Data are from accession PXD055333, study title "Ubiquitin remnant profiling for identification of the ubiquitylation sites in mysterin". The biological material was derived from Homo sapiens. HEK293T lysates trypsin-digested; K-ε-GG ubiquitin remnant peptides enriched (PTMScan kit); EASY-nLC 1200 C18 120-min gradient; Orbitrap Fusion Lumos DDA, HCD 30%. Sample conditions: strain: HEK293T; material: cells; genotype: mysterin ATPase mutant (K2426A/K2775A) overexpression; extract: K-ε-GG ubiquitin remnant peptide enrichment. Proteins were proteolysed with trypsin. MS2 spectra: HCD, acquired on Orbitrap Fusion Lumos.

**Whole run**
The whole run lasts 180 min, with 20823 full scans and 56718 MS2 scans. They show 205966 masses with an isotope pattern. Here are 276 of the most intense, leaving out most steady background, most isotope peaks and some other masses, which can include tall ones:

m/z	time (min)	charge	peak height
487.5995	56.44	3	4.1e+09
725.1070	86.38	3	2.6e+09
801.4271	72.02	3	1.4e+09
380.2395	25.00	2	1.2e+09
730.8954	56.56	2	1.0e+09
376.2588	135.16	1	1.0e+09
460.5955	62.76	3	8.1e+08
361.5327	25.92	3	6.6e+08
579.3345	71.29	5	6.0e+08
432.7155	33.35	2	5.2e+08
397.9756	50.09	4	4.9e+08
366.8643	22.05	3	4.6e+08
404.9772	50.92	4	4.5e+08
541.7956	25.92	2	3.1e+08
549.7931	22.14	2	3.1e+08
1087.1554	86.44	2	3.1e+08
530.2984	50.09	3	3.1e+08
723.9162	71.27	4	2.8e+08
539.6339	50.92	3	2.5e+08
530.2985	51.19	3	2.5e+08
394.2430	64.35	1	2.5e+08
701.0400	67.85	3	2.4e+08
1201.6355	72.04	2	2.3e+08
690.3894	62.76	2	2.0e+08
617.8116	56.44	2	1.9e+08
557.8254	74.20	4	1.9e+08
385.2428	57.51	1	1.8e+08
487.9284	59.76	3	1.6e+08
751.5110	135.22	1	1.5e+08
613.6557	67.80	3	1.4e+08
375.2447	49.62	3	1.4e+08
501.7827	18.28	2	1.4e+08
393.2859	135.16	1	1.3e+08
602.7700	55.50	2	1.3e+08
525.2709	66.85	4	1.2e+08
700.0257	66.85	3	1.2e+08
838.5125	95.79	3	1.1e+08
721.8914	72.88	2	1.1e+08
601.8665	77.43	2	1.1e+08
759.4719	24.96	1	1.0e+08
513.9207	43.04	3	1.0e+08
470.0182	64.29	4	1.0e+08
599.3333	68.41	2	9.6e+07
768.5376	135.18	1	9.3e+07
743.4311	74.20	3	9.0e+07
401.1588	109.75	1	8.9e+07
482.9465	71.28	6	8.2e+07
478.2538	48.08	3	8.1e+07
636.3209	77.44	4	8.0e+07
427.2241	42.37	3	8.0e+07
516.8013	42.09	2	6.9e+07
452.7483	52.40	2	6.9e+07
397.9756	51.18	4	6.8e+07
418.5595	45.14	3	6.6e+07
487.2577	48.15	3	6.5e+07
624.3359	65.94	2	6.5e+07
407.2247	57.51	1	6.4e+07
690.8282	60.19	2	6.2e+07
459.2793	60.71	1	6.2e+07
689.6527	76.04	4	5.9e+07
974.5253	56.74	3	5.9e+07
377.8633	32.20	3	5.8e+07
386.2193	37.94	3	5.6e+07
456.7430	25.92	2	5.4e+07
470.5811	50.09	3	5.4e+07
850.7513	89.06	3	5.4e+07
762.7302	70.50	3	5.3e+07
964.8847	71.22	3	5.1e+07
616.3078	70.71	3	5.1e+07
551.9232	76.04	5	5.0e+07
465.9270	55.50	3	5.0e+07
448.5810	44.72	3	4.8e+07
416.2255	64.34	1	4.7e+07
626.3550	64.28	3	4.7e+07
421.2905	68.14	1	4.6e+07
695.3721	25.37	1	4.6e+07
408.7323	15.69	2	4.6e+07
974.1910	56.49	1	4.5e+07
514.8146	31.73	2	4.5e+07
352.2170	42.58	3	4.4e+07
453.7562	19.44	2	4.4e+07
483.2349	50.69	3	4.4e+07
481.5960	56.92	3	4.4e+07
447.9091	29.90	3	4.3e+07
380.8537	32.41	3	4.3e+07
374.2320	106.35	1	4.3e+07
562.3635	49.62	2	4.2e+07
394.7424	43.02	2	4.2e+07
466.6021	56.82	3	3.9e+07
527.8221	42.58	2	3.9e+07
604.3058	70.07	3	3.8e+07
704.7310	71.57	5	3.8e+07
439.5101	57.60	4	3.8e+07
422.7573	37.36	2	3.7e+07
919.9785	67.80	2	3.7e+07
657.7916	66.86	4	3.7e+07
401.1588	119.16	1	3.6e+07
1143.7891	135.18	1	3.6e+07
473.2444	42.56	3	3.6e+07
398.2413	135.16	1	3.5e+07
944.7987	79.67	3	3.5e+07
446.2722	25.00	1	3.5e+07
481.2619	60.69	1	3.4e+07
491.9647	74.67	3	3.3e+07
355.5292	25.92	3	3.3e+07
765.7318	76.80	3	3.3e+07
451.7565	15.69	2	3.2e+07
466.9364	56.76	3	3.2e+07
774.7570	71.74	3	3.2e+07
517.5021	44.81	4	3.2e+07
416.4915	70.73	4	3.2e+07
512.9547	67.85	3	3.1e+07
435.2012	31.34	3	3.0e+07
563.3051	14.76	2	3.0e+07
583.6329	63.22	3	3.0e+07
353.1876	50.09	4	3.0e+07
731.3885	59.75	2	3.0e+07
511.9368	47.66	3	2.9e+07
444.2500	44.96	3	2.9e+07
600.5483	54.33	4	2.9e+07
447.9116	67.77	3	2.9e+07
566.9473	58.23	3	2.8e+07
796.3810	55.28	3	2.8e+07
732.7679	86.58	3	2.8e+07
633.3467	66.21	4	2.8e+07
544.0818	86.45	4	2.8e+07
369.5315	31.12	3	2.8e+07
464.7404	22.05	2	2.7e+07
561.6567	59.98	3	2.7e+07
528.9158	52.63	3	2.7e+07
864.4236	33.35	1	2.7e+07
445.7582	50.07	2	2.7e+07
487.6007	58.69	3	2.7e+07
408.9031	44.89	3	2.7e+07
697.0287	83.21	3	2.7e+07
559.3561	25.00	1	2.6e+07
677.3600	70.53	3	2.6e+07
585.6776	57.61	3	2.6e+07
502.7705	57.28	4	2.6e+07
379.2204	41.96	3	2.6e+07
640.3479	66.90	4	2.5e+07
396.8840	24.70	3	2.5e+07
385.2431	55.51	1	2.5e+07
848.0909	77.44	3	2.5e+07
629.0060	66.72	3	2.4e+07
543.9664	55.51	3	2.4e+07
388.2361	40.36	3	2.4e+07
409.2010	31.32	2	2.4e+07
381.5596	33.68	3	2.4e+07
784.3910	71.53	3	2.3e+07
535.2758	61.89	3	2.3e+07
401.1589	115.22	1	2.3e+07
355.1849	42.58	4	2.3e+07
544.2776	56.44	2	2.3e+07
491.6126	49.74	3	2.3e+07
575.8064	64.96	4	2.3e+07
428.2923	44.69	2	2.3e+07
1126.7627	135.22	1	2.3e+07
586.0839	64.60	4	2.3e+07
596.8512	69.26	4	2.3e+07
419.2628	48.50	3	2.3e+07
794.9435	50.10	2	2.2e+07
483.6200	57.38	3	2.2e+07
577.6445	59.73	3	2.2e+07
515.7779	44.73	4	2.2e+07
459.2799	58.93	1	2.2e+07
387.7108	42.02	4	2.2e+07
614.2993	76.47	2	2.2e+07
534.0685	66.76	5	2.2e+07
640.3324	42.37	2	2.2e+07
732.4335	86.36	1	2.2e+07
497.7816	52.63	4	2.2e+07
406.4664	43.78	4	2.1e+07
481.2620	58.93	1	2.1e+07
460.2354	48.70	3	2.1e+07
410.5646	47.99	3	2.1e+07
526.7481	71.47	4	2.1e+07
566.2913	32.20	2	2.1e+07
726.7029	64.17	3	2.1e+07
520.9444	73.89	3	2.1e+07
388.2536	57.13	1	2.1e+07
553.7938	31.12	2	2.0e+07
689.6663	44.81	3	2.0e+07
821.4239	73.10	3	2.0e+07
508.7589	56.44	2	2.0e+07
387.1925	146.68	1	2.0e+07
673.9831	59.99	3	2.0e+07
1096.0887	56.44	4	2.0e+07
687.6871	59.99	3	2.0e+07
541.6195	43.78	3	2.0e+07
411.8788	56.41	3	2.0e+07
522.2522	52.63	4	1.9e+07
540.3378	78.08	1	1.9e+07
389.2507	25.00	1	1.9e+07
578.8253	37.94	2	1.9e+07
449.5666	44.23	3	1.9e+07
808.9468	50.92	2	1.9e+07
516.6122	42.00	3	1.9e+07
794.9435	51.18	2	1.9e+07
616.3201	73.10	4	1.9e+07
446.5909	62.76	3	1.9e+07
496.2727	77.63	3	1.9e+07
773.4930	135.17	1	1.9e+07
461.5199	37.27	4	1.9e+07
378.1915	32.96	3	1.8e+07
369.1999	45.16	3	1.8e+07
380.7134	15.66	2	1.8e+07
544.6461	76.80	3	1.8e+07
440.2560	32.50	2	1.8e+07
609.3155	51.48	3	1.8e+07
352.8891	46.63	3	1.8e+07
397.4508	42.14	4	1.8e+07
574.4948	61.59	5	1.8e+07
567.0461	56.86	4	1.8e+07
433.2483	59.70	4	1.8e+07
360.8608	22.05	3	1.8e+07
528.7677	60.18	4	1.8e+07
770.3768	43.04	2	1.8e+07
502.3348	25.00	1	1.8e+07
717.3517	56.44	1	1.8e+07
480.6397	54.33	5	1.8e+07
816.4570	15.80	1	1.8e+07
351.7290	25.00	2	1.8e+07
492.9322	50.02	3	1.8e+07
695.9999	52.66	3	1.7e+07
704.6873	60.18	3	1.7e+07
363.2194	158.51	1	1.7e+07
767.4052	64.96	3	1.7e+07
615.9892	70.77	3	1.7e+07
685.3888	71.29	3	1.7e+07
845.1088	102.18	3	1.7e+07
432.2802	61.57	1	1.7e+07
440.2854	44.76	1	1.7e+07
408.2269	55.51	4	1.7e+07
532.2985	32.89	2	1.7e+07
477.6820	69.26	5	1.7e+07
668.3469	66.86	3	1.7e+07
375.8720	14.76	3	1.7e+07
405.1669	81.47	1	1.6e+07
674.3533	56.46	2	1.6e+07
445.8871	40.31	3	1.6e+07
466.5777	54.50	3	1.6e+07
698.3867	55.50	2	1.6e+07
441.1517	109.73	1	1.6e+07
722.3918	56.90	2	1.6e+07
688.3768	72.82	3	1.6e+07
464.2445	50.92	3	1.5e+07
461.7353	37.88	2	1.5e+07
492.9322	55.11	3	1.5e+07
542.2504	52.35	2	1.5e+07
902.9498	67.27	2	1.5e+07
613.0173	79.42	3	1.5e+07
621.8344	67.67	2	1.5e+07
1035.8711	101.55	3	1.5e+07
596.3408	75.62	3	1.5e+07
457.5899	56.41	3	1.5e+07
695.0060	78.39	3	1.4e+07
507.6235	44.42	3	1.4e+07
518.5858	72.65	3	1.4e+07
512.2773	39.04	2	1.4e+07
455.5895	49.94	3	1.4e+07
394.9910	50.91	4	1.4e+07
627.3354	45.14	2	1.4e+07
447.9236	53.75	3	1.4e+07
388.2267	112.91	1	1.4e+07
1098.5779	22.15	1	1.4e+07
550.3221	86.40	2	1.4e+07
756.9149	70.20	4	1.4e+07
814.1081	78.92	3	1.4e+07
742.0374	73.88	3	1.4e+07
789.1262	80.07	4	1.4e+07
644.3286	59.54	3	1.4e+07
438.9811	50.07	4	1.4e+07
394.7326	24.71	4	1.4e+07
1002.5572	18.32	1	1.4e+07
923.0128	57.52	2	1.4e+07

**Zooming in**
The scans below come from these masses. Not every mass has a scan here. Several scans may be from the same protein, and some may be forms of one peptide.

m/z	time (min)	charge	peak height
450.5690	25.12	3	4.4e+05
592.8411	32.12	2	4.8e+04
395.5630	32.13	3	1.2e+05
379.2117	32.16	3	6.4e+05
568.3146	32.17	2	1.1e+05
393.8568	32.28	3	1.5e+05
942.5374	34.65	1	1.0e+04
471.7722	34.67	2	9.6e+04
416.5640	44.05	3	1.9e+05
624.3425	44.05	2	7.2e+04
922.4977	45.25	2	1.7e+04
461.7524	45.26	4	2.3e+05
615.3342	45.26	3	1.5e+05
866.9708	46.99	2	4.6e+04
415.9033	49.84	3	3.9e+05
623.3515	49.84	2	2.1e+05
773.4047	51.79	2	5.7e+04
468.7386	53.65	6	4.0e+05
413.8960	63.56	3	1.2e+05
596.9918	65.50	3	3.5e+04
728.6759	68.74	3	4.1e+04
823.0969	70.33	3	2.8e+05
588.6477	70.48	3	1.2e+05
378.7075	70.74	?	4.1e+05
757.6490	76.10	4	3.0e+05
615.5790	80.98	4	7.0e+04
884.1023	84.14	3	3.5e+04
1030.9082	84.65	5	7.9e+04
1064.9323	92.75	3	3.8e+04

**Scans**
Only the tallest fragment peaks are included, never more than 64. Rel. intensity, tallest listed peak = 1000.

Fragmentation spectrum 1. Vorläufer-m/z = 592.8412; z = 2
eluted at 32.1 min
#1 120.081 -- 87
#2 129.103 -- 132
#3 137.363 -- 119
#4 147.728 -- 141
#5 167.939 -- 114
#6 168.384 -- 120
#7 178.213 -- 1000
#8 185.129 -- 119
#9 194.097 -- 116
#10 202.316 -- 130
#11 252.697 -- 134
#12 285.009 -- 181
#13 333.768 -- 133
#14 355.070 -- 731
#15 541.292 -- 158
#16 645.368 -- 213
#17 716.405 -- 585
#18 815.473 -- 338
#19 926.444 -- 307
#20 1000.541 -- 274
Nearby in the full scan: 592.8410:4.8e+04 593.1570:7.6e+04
Labelled peaks: {"y5+": 645.368, "y6+ +A": 716.405, "y7+ +V": 815.473, "b2+ +IA": 185.129, "y1-H2O+": 129.103}
Putative peptide: IAGQVAAANK[+114.0429]K
Estimated probability: 90%

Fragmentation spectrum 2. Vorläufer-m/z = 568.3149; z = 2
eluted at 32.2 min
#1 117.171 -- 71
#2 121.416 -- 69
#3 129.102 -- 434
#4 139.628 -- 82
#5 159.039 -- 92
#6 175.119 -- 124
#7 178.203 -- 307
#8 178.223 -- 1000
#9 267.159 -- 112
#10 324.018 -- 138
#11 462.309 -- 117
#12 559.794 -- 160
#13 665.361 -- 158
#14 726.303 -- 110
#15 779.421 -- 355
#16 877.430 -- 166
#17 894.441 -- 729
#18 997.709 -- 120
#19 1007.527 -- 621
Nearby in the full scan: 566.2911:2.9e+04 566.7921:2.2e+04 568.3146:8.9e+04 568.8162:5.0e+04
Labelled peaks: {"y1+ +R": 175.119, "y5+": 779.421, "y6+ +D": 894.441, "y7+ +L": 1007.527}
Putative peptide: KLDNTK[+114.0429]FR
Estimated probability: 99%

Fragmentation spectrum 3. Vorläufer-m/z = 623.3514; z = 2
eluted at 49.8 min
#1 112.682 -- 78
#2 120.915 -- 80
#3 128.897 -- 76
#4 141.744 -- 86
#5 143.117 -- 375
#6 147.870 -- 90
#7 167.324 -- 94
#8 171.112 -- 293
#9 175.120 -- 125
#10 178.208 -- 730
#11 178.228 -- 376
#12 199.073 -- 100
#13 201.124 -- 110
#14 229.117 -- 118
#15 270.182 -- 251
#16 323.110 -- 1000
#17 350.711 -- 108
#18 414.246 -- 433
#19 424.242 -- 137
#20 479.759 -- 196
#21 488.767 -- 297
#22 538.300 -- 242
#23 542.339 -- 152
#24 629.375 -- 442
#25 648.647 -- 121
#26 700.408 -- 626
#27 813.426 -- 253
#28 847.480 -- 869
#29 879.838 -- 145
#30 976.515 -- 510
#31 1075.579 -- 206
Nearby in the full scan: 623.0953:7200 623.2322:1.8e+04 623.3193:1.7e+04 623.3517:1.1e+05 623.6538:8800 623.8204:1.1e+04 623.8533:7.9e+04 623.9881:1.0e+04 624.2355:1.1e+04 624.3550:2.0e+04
Labelled peaks: {"y1+ +R": 175.120, "y4+ +PAA": 414.246, "y5+ +K": 542.339, "y6+ +S": 629.375, "y7+ +A": 700.408, "y7++": 350.711, "y8+ +F": 847.480, "y8++": 424.242, "y9+ +E": 976.515, "y9++": 488.767, "y10+ +V": 1075.579, "y10++": 538.300, "b2+ +GI": 171.112, "b3+ +V": 270.182, "y9-H2O++": 479.759, "a2+": 143.117, "internal VE-CO": 201.124, "internal VE": 229.117}
Putative peptide: GIVEFASKPAAR
Estimated probability: 99%

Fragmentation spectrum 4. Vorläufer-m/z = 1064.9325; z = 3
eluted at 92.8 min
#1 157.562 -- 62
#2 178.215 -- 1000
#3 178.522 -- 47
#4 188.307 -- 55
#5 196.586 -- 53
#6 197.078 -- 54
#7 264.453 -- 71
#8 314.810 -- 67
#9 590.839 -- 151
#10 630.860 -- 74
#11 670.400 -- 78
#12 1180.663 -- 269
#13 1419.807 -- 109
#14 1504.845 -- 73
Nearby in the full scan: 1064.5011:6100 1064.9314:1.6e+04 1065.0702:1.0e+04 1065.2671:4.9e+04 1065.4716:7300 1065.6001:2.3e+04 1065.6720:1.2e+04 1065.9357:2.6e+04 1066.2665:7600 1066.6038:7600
Labelled peaks: {"y14+": 1180.663, "y14++": 590.839, "y18+": 1504.845, "b6+": 670.400, "b13+": 1419.807}
Putative peptide: VGK[+114.0429]AVTPPMPLLTPATPGGLPPAAAVAAAAATAK
Estimated probability: 60%
Alternative assignments: something unlisted [40%]

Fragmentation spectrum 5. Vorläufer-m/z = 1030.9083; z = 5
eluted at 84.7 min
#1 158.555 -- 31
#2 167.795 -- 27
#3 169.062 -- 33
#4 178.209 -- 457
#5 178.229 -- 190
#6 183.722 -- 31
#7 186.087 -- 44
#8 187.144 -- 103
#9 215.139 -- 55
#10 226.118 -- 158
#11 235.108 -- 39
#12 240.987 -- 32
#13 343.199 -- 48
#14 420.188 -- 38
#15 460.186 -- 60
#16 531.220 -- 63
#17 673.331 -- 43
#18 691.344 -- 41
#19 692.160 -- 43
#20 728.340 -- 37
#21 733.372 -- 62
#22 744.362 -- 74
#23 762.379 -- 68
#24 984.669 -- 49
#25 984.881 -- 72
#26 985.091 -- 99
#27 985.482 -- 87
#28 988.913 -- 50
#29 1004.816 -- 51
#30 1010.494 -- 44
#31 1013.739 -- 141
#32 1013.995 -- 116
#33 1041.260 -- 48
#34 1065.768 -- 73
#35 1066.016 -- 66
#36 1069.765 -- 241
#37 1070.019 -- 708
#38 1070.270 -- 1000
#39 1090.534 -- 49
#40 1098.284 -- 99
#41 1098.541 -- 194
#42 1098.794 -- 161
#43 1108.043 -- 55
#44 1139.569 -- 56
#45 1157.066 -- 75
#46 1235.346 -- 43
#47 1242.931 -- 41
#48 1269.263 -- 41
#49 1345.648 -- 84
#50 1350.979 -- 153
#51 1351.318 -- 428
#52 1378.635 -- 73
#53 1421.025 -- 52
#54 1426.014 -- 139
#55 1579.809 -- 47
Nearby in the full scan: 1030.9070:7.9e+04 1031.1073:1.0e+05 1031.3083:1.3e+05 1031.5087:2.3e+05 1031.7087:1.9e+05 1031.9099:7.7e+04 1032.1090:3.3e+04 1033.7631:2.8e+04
Labelled peaks: -
Putative peptide: no peptide assigned

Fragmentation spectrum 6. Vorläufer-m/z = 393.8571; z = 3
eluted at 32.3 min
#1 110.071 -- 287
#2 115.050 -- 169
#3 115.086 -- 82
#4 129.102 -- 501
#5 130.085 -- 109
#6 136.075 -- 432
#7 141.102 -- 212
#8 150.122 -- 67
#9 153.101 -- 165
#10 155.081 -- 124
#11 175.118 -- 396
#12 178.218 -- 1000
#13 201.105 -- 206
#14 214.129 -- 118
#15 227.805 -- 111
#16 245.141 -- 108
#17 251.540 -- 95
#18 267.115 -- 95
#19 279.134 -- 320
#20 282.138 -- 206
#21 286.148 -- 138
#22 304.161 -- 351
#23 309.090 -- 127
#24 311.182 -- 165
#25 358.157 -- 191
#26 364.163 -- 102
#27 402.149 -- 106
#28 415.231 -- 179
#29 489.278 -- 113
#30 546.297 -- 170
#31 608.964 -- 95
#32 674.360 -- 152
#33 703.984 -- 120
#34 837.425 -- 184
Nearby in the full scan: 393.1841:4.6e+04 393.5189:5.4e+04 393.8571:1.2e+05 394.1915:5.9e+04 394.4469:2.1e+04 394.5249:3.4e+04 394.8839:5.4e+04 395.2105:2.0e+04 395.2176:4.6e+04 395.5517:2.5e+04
Labelled peaks: {"y1+ +R": 175.118, "y2+ +E": 304.161, "y3+ +K[+114.0429]": 546.297, "y4+ +Q": 674.360, "y5+ +Y": 837.425, "y2-H2O+": 286.148, "Y immonium": 136.075}
Putative peptide: NPMYQK[+114.0429]ER
Estimated probability: 99%

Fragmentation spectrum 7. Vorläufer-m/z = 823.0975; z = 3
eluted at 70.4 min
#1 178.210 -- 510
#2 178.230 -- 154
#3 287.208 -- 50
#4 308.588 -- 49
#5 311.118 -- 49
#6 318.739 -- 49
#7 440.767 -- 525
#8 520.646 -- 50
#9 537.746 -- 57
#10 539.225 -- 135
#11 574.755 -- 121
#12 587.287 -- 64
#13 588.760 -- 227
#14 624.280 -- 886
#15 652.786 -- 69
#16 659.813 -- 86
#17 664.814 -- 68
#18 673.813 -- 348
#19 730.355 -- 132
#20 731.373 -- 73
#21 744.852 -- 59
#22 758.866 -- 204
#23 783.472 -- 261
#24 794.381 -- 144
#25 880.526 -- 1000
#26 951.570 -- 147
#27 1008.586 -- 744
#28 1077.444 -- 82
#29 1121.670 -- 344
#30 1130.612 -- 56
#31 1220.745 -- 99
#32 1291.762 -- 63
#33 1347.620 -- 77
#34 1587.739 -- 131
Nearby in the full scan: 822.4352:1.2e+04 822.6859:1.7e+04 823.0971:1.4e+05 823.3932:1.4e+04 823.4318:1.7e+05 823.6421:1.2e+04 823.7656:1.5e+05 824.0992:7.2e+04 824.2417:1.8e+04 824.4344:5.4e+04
Labelled peaks: {"y7+": 783.472, "y8+ +P": 880.526, "y8++": 440.767, "b13+": 1587.739, "b13++": 794.381}
Putative peptide: M[+15.9949]HK[+114.0429]EEHEVAVLGPPPSTILPR
Estimated probability: 60%
Alternative assignments: something unlisted [40%]

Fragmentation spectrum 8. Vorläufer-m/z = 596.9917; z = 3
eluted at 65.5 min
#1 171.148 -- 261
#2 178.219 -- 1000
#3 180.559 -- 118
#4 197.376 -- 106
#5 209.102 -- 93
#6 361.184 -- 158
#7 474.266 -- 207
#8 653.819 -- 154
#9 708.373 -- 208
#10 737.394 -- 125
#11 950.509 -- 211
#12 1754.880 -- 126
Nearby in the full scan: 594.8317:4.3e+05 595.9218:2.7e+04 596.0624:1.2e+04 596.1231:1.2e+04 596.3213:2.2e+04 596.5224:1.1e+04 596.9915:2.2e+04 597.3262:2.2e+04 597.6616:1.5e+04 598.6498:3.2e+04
Labelled peaks: {"y3+ +GER": 361.184, "y4+ +L": 474.266, "y6+ +YA": 708.373, "y7+ +K[+114.0429]": 950.509, "a2+": 171.148}
Putative peptide: VVINGQEVK[+114.0429]YALGER
Estimated probability: 90%

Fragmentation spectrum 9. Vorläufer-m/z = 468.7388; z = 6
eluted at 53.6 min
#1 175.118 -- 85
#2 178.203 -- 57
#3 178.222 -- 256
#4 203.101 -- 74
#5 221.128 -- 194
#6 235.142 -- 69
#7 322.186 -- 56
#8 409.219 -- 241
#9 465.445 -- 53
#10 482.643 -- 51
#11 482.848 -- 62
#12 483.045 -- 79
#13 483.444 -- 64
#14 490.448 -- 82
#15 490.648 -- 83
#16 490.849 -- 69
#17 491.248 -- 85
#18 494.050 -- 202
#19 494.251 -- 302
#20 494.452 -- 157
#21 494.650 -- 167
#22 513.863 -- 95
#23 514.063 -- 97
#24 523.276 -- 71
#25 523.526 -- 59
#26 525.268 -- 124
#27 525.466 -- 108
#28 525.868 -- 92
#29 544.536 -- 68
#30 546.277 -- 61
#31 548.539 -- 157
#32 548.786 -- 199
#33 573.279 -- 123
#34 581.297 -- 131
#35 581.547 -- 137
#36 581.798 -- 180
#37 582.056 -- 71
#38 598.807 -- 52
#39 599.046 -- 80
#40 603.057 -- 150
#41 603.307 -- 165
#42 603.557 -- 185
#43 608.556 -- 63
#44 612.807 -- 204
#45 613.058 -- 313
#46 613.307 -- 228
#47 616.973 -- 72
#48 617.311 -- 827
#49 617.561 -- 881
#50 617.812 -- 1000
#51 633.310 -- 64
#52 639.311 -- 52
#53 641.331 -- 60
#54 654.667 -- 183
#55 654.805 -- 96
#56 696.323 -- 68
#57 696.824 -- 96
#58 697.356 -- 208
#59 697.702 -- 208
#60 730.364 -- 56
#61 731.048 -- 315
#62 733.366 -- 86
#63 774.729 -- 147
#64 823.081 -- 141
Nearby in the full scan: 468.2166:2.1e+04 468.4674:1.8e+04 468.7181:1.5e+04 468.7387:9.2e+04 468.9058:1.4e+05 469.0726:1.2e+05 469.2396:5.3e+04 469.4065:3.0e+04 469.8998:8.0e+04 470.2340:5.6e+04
Labelled peaks: {"y1+ +R": 175.118, "y3+ +FS": 409.219, "y4+ +H": 546.277, "y5+ +S": 633.310, "y6+ +P": 730.364, "y16+++": 616.973, "y17+++ +I": 654.667, "y19+++ +TK": 731.048, "y20+++ +M": 774.729}
Putative peptide: GGAGVGSMTKIYGGRQRNGVMPSHFSR
Estimated probability: 90%

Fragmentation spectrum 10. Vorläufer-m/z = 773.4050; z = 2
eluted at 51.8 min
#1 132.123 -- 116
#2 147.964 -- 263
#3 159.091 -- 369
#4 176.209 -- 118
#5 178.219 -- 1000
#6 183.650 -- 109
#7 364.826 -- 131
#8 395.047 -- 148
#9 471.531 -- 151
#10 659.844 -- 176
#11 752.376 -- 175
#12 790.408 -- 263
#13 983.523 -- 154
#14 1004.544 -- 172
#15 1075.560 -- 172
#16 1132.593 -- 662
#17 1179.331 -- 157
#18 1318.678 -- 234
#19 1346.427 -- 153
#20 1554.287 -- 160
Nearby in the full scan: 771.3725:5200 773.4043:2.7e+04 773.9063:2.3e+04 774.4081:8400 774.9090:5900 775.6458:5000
Labelled peaks: {"y6+": 790.408, "y8+ +TL": 1004.544, "y9+ +A": 1075.560, "y10+ +G": 1132.593, "y11+ +W": 1318.678, "y11++": 659.844, "W immonium": 159.091}
Putative peptide: GAVWGATLNK[+114.0429]DATK
Estimated probability: 70%
Alternative assignments: GAVWGATLNKDATK[+114.0429] [20%]
These differ only in where the modification sits.

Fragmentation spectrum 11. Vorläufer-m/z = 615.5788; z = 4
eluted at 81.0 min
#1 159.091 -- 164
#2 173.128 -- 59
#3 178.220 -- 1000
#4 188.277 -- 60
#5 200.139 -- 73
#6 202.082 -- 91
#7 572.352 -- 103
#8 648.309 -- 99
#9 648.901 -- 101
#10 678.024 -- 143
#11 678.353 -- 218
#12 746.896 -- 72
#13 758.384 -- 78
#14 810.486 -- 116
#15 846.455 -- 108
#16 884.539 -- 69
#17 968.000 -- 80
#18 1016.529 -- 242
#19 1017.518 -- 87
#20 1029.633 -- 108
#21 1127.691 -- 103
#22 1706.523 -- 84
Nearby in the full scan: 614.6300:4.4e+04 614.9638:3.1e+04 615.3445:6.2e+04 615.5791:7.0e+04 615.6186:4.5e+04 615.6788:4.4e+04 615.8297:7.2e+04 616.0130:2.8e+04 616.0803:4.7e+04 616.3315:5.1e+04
Labelled peaks: {"y14++": 846.455, "y16++ +GW": 968.000, "y17++ +P": 1016.529, "y17+++": 678.024, "a2+": 173.128, "W immonium": 159.091, "y17+++ M+1": 678.353}
Putative peptide: LSNLPGWSLKDGNAFLDK[+114.0429]ELK
Estimated probability: 30%
Alternative assignments: LSNLPGWSLK[+114.0429]DGNAFLDKELK [20%]; LSNLPGWSLKDGNAFLDKELK[+114.0429] [5%]; something unlisted [45%]
These differ only in where the modification sits.

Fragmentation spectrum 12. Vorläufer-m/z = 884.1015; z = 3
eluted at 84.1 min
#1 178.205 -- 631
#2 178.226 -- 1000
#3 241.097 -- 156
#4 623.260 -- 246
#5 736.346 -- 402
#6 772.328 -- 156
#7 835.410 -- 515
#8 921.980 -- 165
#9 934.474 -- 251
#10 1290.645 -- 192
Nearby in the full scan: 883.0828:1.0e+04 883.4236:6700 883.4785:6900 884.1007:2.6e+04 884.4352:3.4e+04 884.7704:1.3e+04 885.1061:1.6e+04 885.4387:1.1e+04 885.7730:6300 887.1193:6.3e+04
Labelled peaks: {"y6+": 623.260, "y7+ +L": 736.346, "y8+ +V": 835.410, "y9+ +V": 934.474, "y11+ +NK[+114.0429]": 1290.645}
Putative peptide: GLLDQNGFTADDINK[+114.0429]VVLC[+57.0215]GGSSR
Estimated probability: 60%
Alternative assignments: something unlisted [40%]

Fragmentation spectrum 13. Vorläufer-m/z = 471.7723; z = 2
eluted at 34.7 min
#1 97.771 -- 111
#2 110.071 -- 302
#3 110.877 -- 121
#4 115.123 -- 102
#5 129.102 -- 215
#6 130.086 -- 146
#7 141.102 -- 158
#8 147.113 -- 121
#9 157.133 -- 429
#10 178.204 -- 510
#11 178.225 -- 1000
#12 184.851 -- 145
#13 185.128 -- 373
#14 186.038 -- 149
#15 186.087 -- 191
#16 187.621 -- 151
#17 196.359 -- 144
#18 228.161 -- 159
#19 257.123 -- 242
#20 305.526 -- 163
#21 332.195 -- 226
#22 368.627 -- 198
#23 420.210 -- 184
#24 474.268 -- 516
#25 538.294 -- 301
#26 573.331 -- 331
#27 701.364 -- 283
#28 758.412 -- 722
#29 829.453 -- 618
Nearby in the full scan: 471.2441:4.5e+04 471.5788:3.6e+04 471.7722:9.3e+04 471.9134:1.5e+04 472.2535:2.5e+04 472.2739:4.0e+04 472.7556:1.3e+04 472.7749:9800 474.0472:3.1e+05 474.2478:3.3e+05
Relative to scan 1, the neutral mass is about 242.14 Da lighter. Recurring here: that scan's b2+. Moved by the same mass: that scan's y6+ to 474.268 (y5+ here), y7+ to 573.331 (y6+ here).
Labelled peaks: {"y1+ +K": 147.113, "y3+ +AN": 332.195, "y5+ +AA": 474.268, "y6+ +V": 573.331, "y8+ +GQ": 758.412, "y9+ +A": 829.453, "b2+ +IA": 185.128, "y1-H2O+": 129.102, "y1-NH3+": 130.086, "a2+": 157.133, "internal GQ": 186.087, "internal AGQ": 257.123}
Putative peptide: IAGQVAAANK
Estimated probability: 99%

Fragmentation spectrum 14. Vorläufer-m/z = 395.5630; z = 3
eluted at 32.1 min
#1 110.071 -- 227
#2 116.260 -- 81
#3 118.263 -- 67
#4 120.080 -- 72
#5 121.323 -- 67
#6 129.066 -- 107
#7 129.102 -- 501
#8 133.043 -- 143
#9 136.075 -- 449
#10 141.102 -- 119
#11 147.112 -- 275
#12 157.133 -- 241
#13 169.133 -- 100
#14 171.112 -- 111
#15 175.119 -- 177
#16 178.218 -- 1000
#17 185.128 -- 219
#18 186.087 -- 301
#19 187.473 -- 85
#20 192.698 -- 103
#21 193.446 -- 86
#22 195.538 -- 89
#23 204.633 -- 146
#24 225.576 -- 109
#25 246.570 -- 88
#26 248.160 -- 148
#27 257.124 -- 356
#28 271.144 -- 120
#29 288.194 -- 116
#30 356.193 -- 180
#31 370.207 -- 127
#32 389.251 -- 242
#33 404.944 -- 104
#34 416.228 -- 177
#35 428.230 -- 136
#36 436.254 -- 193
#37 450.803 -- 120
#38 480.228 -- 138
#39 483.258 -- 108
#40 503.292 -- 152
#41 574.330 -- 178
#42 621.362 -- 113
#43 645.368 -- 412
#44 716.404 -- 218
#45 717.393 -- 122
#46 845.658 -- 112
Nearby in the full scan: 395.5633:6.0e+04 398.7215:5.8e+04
The same neutral mass as scan 1, in a different charge state and at about the same time. The peaks in common include that scan's b2+, y5+ and y6+.
Labelled peaks: {"y1+ +K": 147.112, "y2+ +K[+114.0429]": 389.251, "y3+ +N": 503.292, "y4+ +A": 574.330, "y5+ +A": 645.368, "y6+ +A": 716.404, "b2+ +IA": 185.128, "b4+ +GQ": 370.207, "y1-H2O+": 129.102, "a2+": 157.133, "internal AGQ": 257.124, "internal AGQV": 356.193}
Putative peptide: IAGQVAAANK[+114.0429]K
Estimated probability: 99%

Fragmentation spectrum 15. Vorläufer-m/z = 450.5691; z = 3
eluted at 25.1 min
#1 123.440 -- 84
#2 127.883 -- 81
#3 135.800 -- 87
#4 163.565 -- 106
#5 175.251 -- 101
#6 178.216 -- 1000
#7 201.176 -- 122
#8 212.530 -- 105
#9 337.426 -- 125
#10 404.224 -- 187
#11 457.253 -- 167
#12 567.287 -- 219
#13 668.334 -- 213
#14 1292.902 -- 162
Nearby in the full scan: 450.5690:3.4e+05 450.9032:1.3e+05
Labelled peaks: {"y3+ +TQR": 404.224, "y4+ +Y": 567.287, "y5+ +T": 668.334}
Putative peptide: RPGEK[+114.0429]TYTQR
Estimated probability: 90%

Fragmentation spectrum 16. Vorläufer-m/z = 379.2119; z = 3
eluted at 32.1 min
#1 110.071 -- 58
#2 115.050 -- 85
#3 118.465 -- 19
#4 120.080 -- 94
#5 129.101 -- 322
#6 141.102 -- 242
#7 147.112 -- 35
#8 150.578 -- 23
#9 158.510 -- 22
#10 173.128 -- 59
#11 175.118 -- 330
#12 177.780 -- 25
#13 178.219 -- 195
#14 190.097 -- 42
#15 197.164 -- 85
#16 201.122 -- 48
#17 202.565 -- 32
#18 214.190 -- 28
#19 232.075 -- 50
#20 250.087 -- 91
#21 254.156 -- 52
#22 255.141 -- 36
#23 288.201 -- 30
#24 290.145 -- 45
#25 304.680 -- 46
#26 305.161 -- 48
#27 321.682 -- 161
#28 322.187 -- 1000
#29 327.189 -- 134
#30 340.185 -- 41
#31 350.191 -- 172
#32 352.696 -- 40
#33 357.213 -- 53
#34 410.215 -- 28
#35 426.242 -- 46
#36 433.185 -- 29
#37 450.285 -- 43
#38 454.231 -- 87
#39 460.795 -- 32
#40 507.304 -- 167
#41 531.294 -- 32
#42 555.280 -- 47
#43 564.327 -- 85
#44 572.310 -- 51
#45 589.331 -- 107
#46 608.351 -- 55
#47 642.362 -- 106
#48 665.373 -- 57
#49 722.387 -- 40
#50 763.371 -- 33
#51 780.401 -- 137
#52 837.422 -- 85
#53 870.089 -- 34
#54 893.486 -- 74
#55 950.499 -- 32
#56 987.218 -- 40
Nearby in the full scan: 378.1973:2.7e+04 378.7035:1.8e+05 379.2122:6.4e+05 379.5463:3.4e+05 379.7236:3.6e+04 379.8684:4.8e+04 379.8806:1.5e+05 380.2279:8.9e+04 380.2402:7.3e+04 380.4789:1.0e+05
Labelled peaks: {"y1+ +R": 175.118, "y2+ +F": 322.187, "y3+ +K[+114.0429]": 564.327, "y4+ +T": 665.373, "b3+ +KLD": 357.213, "b5+ +NT": 572.310, "y2-NH3+": 305.161, "b3-NH3+": 340.185, "b4-NH3+": 454.231, "b5-NH3+": 555.280, "a2+": 214.190, "F immonium": 120.080}
Putative peptide: KLDNTK[+114.0429]FR
Estimated probability: 95%

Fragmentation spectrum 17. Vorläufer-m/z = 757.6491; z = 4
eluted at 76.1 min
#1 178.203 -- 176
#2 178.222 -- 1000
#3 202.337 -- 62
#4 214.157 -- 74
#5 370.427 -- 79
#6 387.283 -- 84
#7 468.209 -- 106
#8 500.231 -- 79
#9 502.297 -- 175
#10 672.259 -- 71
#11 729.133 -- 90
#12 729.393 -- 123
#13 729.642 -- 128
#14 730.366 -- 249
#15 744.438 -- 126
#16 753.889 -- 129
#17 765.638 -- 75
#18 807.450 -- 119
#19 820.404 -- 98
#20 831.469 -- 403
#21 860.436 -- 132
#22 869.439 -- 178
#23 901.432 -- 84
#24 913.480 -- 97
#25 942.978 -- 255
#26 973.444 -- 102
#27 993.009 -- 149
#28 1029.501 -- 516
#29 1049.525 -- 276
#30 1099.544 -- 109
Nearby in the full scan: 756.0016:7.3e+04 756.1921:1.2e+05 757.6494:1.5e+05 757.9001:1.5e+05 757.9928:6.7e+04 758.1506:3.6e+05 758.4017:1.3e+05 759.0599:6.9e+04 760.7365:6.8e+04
Labelled peaks: {"y5+": 502.297, "y6+ +K[+114.0429]": 744.438, "y7+ +S": 831.469, "y14++": 807.450, "b9+": 973.444, "b16++": 869.439, "b17++ +F": 942.978, "b19++ +VN": 1049.525, "y16-NH3++": 913.480, "b16-H2O++": 860.436}
Putative peptide: SGVEKDLDEVLQTHSVFVNVSK[+114.0429]GQVAK
Estimated probability: 90%

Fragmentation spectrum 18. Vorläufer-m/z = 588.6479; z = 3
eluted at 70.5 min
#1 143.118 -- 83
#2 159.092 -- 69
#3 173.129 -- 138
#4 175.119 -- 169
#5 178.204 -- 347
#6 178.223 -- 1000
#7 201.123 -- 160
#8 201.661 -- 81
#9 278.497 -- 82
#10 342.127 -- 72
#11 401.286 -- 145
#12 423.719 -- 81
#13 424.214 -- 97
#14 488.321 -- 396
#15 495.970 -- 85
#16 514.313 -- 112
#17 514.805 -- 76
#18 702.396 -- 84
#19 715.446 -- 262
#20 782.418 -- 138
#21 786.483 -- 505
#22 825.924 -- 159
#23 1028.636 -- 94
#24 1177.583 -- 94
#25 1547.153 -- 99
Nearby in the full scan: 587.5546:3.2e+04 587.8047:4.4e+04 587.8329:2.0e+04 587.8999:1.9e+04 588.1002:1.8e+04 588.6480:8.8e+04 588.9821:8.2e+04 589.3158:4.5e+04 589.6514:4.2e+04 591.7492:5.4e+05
Labelled peaks: {"y1+ +R": 175.119, "y3+ +LL": 401.286, "y4+ +S": 488.321, "y6+ +NL": 715.446, "y7+ +A": 786.483, "y13++": 782.418, "y14++ +S": 825.924, "b2+ +IS": 201.123, "a2+": 173.129}
Putative peptide: ISDSEGFK[+114.0429]ANLSLLR
Estimated probability: 99%

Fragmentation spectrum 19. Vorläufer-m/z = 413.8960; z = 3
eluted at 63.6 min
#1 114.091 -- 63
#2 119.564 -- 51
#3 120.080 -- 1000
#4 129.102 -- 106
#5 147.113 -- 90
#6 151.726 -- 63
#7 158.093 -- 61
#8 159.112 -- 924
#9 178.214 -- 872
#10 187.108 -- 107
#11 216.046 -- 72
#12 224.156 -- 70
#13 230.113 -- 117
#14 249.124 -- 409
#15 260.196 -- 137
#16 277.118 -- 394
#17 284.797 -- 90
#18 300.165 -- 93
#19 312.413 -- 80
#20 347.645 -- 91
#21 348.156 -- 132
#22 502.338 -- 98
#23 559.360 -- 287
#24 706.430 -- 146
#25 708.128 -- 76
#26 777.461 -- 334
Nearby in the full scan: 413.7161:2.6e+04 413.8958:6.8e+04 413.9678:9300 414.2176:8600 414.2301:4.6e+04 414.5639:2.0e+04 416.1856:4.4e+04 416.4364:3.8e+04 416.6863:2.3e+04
Labelled peaks: {"y1+ +K": 147.113, "y2+ +I": 260.196, "y3+ +K[+114.0429]": 502.338, "y4+ +G": 559.360, "y5+ +F": 706.430, "y6+ +A": 777.461, "b2+ +SV": 187.108, "y1-H2O+": 129.102, "a2+": 159.112, "internal FE-CO": 249.124, "internal FE": 277.118, "internal GK[+114.0429]": 300.165, "internal FEA": 348.156, "F immonium": 120.080}
Putative peptide: SVFEAFGK[+114.0429]IK
Estimated probability: 99%

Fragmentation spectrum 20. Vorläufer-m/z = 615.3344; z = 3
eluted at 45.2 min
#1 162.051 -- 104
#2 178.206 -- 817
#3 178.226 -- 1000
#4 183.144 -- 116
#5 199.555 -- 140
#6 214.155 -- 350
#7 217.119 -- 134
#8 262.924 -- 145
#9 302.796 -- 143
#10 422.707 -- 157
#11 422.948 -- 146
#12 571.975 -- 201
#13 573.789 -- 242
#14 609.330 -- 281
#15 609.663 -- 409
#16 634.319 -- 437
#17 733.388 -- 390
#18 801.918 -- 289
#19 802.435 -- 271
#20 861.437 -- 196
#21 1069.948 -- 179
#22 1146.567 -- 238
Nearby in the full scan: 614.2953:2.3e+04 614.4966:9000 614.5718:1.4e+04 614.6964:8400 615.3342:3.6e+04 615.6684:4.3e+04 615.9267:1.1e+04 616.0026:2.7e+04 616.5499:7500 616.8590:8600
Labelled peaks: {"y5+": 634.319, "y6+ +V": 733.388, "y7+ +Q": 861.437, "y10+ +GEV": 1146.567, "y10++": 573.789, "y13++ +LTK[+114.0429]": 801.918, "y7-NH3++": 422.707, "a2+": 214.155, "precursor-H2O+++": 609.330, "precursor-NH3+++": 609.663}
Putative peptide: QILTK[+114.0429]GEVQVSDKER
Estimated probability: 90%

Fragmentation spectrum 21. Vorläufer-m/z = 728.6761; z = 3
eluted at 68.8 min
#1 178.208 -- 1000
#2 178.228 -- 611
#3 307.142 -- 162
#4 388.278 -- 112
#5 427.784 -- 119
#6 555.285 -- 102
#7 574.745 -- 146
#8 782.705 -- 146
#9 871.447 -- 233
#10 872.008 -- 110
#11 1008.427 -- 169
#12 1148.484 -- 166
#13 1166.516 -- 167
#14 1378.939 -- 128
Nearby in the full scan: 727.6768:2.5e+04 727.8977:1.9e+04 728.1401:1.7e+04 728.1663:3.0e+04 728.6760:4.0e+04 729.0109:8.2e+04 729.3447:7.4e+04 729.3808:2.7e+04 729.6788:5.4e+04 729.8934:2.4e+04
Labelled peaks: {"y2+ +C[+57.0215]K": 307.142, "y8+": 1008.427, "y10+ +GT": 1166.516, "b7+": 871.447, "y10-H2O+": 1148.484, "y10-H2O++": 574.745}
Putative peptide: K[+114.0429]EDLISAFGTDDQTEIC[+57.0215]K
Estimated probability: 60%
Alternative assignments: something unlisted [40%]

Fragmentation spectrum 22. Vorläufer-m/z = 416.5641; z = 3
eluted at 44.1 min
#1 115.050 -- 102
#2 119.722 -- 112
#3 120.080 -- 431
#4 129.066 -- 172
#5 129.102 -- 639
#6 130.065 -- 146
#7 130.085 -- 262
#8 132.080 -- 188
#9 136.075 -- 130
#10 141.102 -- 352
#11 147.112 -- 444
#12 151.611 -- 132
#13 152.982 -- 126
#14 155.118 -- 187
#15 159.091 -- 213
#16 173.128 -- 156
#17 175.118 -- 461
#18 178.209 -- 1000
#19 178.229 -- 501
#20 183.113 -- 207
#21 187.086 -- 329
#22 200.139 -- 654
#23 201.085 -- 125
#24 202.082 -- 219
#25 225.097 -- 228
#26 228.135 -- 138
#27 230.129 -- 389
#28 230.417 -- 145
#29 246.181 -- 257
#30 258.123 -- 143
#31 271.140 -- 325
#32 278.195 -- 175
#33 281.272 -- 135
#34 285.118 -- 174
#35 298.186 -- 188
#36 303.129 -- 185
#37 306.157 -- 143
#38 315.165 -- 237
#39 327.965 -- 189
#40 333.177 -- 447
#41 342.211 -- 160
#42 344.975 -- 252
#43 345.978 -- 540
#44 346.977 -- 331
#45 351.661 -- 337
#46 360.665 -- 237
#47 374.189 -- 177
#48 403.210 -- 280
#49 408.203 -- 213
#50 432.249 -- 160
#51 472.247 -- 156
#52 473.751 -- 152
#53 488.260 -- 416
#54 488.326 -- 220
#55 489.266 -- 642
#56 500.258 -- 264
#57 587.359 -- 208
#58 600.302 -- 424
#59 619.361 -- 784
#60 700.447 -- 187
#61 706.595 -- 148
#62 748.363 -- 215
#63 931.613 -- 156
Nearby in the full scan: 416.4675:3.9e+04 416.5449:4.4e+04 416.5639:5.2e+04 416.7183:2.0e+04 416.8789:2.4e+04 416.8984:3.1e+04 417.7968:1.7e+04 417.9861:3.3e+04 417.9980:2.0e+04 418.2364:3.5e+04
Labelled peaks: {"y1+ +K": 147.112, "y2+ +V": 246.181, "y3+ +K[+114.0429]": 488.326, "y4+ +M": 619.361, "b2+ +NI": 228.135, "b3+ +S": 315.165, "y1-H2O+": 129.102, "y1-NH3+": 130.085, "a2+": 200.139}
Putative peptide: NISNTVMK[+114.0429]VK
Estimated probability: 99%

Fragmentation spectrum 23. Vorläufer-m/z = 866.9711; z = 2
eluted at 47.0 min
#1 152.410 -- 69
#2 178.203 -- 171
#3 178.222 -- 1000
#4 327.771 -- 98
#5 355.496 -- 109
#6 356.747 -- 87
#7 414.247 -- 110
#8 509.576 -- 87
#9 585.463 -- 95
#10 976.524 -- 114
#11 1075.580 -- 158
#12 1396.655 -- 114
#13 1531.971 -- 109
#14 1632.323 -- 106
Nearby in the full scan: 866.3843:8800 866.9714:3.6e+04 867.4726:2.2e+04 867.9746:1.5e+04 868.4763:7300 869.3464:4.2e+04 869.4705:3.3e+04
Against scan 3, the neutral mass is about 487.24 Da heavier. The peaks in common include that scan's y4+, y9+ and y10+.
Labelled peaks: {"y4+": 414.247, "y9+": 976.524, "y10+ +V": 1075.580}
Putative peptide: STGK[+114.0429]GIVEFASKPAAR
Estimated probability: 60%
Alternative assignments: something unlisted [40%]

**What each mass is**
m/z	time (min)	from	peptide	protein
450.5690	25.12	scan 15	RPGEK[+114.0429]TYTQR	SFPQ
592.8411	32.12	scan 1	IAGQVAAANK[+114.0429]K	RPS19
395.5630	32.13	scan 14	IAGQVAAANK[+114.0429]K	RPS19
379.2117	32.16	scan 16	KLDNTK[+114.0429]FR	SRSF1
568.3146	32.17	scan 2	KLDNTK[+114.0429]FR	SRSF1
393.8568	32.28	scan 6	NPMYQK[+114.0429]ER	SFPQ
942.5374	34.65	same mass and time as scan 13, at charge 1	IAGQVAAANK	RPS19
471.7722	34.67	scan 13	IAGQVAAANK	RPS19
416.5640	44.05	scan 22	NISNTVMK[+114.0429]VK	HSPA14
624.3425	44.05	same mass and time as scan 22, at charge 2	NISNTVMK[+114.0429]VK	HSPA14
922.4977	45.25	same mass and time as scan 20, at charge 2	QILTK[+114.0429]GEVQVSDKER	SBDS
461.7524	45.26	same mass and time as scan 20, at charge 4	QILTK[+114.0429]GEVQVSDKER	SBDS
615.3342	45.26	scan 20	QILTK[+114.0429]GEVQVSDKER	SBDS
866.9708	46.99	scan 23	STGK[+114.0429]GIVEFASKPAAR (uncertain)	SFPQ, if the peptide is right
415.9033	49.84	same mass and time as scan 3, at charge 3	GIVEFASKPAAR	SFPQ
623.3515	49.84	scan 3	GIVEFASKPAAR	SFPQ
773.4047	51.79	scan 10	GAVWGATLNK[+114.0429]DATK (site uncertain)	STRAP
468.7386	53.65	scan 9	GGAGVGSMTKIYGGRQRNGVMPSHFSR	RPS19
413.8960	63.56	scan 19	SVFEAFGK[+114.0429]IK	PUF60
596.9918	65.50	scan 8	VVINGQEVK[+114.0429]YALGER	LTA4H
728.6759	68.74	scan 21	K[+114.0429]EDLISAFGTDDQTEIC[+57.0215]K (uncertain)	SBDS, if the peptide is right
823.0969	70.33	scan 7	M[+15.9949]HK[+114.0429]EEHEVAVLGPPPSTILPR (uncertain)	IFITM1, if the peptide is right
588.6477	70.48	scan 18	ISDSEGFK[+114.0429]ANLSLLR	SFPQ
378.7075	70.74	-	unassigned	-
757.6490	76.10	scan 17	SGVEKDLDEVLQTHSVFVNVSK[+114.0429]GQVAK	SBDS
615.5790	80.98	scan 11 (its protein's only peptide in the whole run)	LSNLPGWSLKDGNAFLDK[+114.0429]ELK (only a guess)	INTS9, if the peptide is right (rests on one peptide)
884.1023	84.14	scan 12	GLLDQNGFTADDINK[+114.0429]VVLC[+57.0215]GGSSR (uncertain)	HSPA14, if the peptide is right
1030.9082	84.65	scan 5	unassigned	-
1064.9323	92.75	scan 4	VGK[+114.0429]AVTPPMPLLTPATPGGLPPAAAVAAAAATAK (uncertain)	PUF60, if the peptide is right

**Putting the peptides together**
- Scans 1, 9, 13 and 14: 3 peptides of Small ribosomal subunit protein eS19 (RPS19, P39019). These scans cover residues 68-94 and 134-144 of its 145 residues.
- Scans 3, 6, 15 and 18: 4 peptides of Splicing factor, proline- and glutamine-rich (SFPQ, P23246). These scans cover residues 272-296, 414-425 and 467-474 of its 707 residues. Scan 23 may belong here too.
- Scans 17 and 20: 2 peptides of Ribosome maturation protein SBDS (SBDS, Q9Y3A5). These scans cover residues 41-67 and 86-100 of its 250 residues. Scan 21 may belong here too.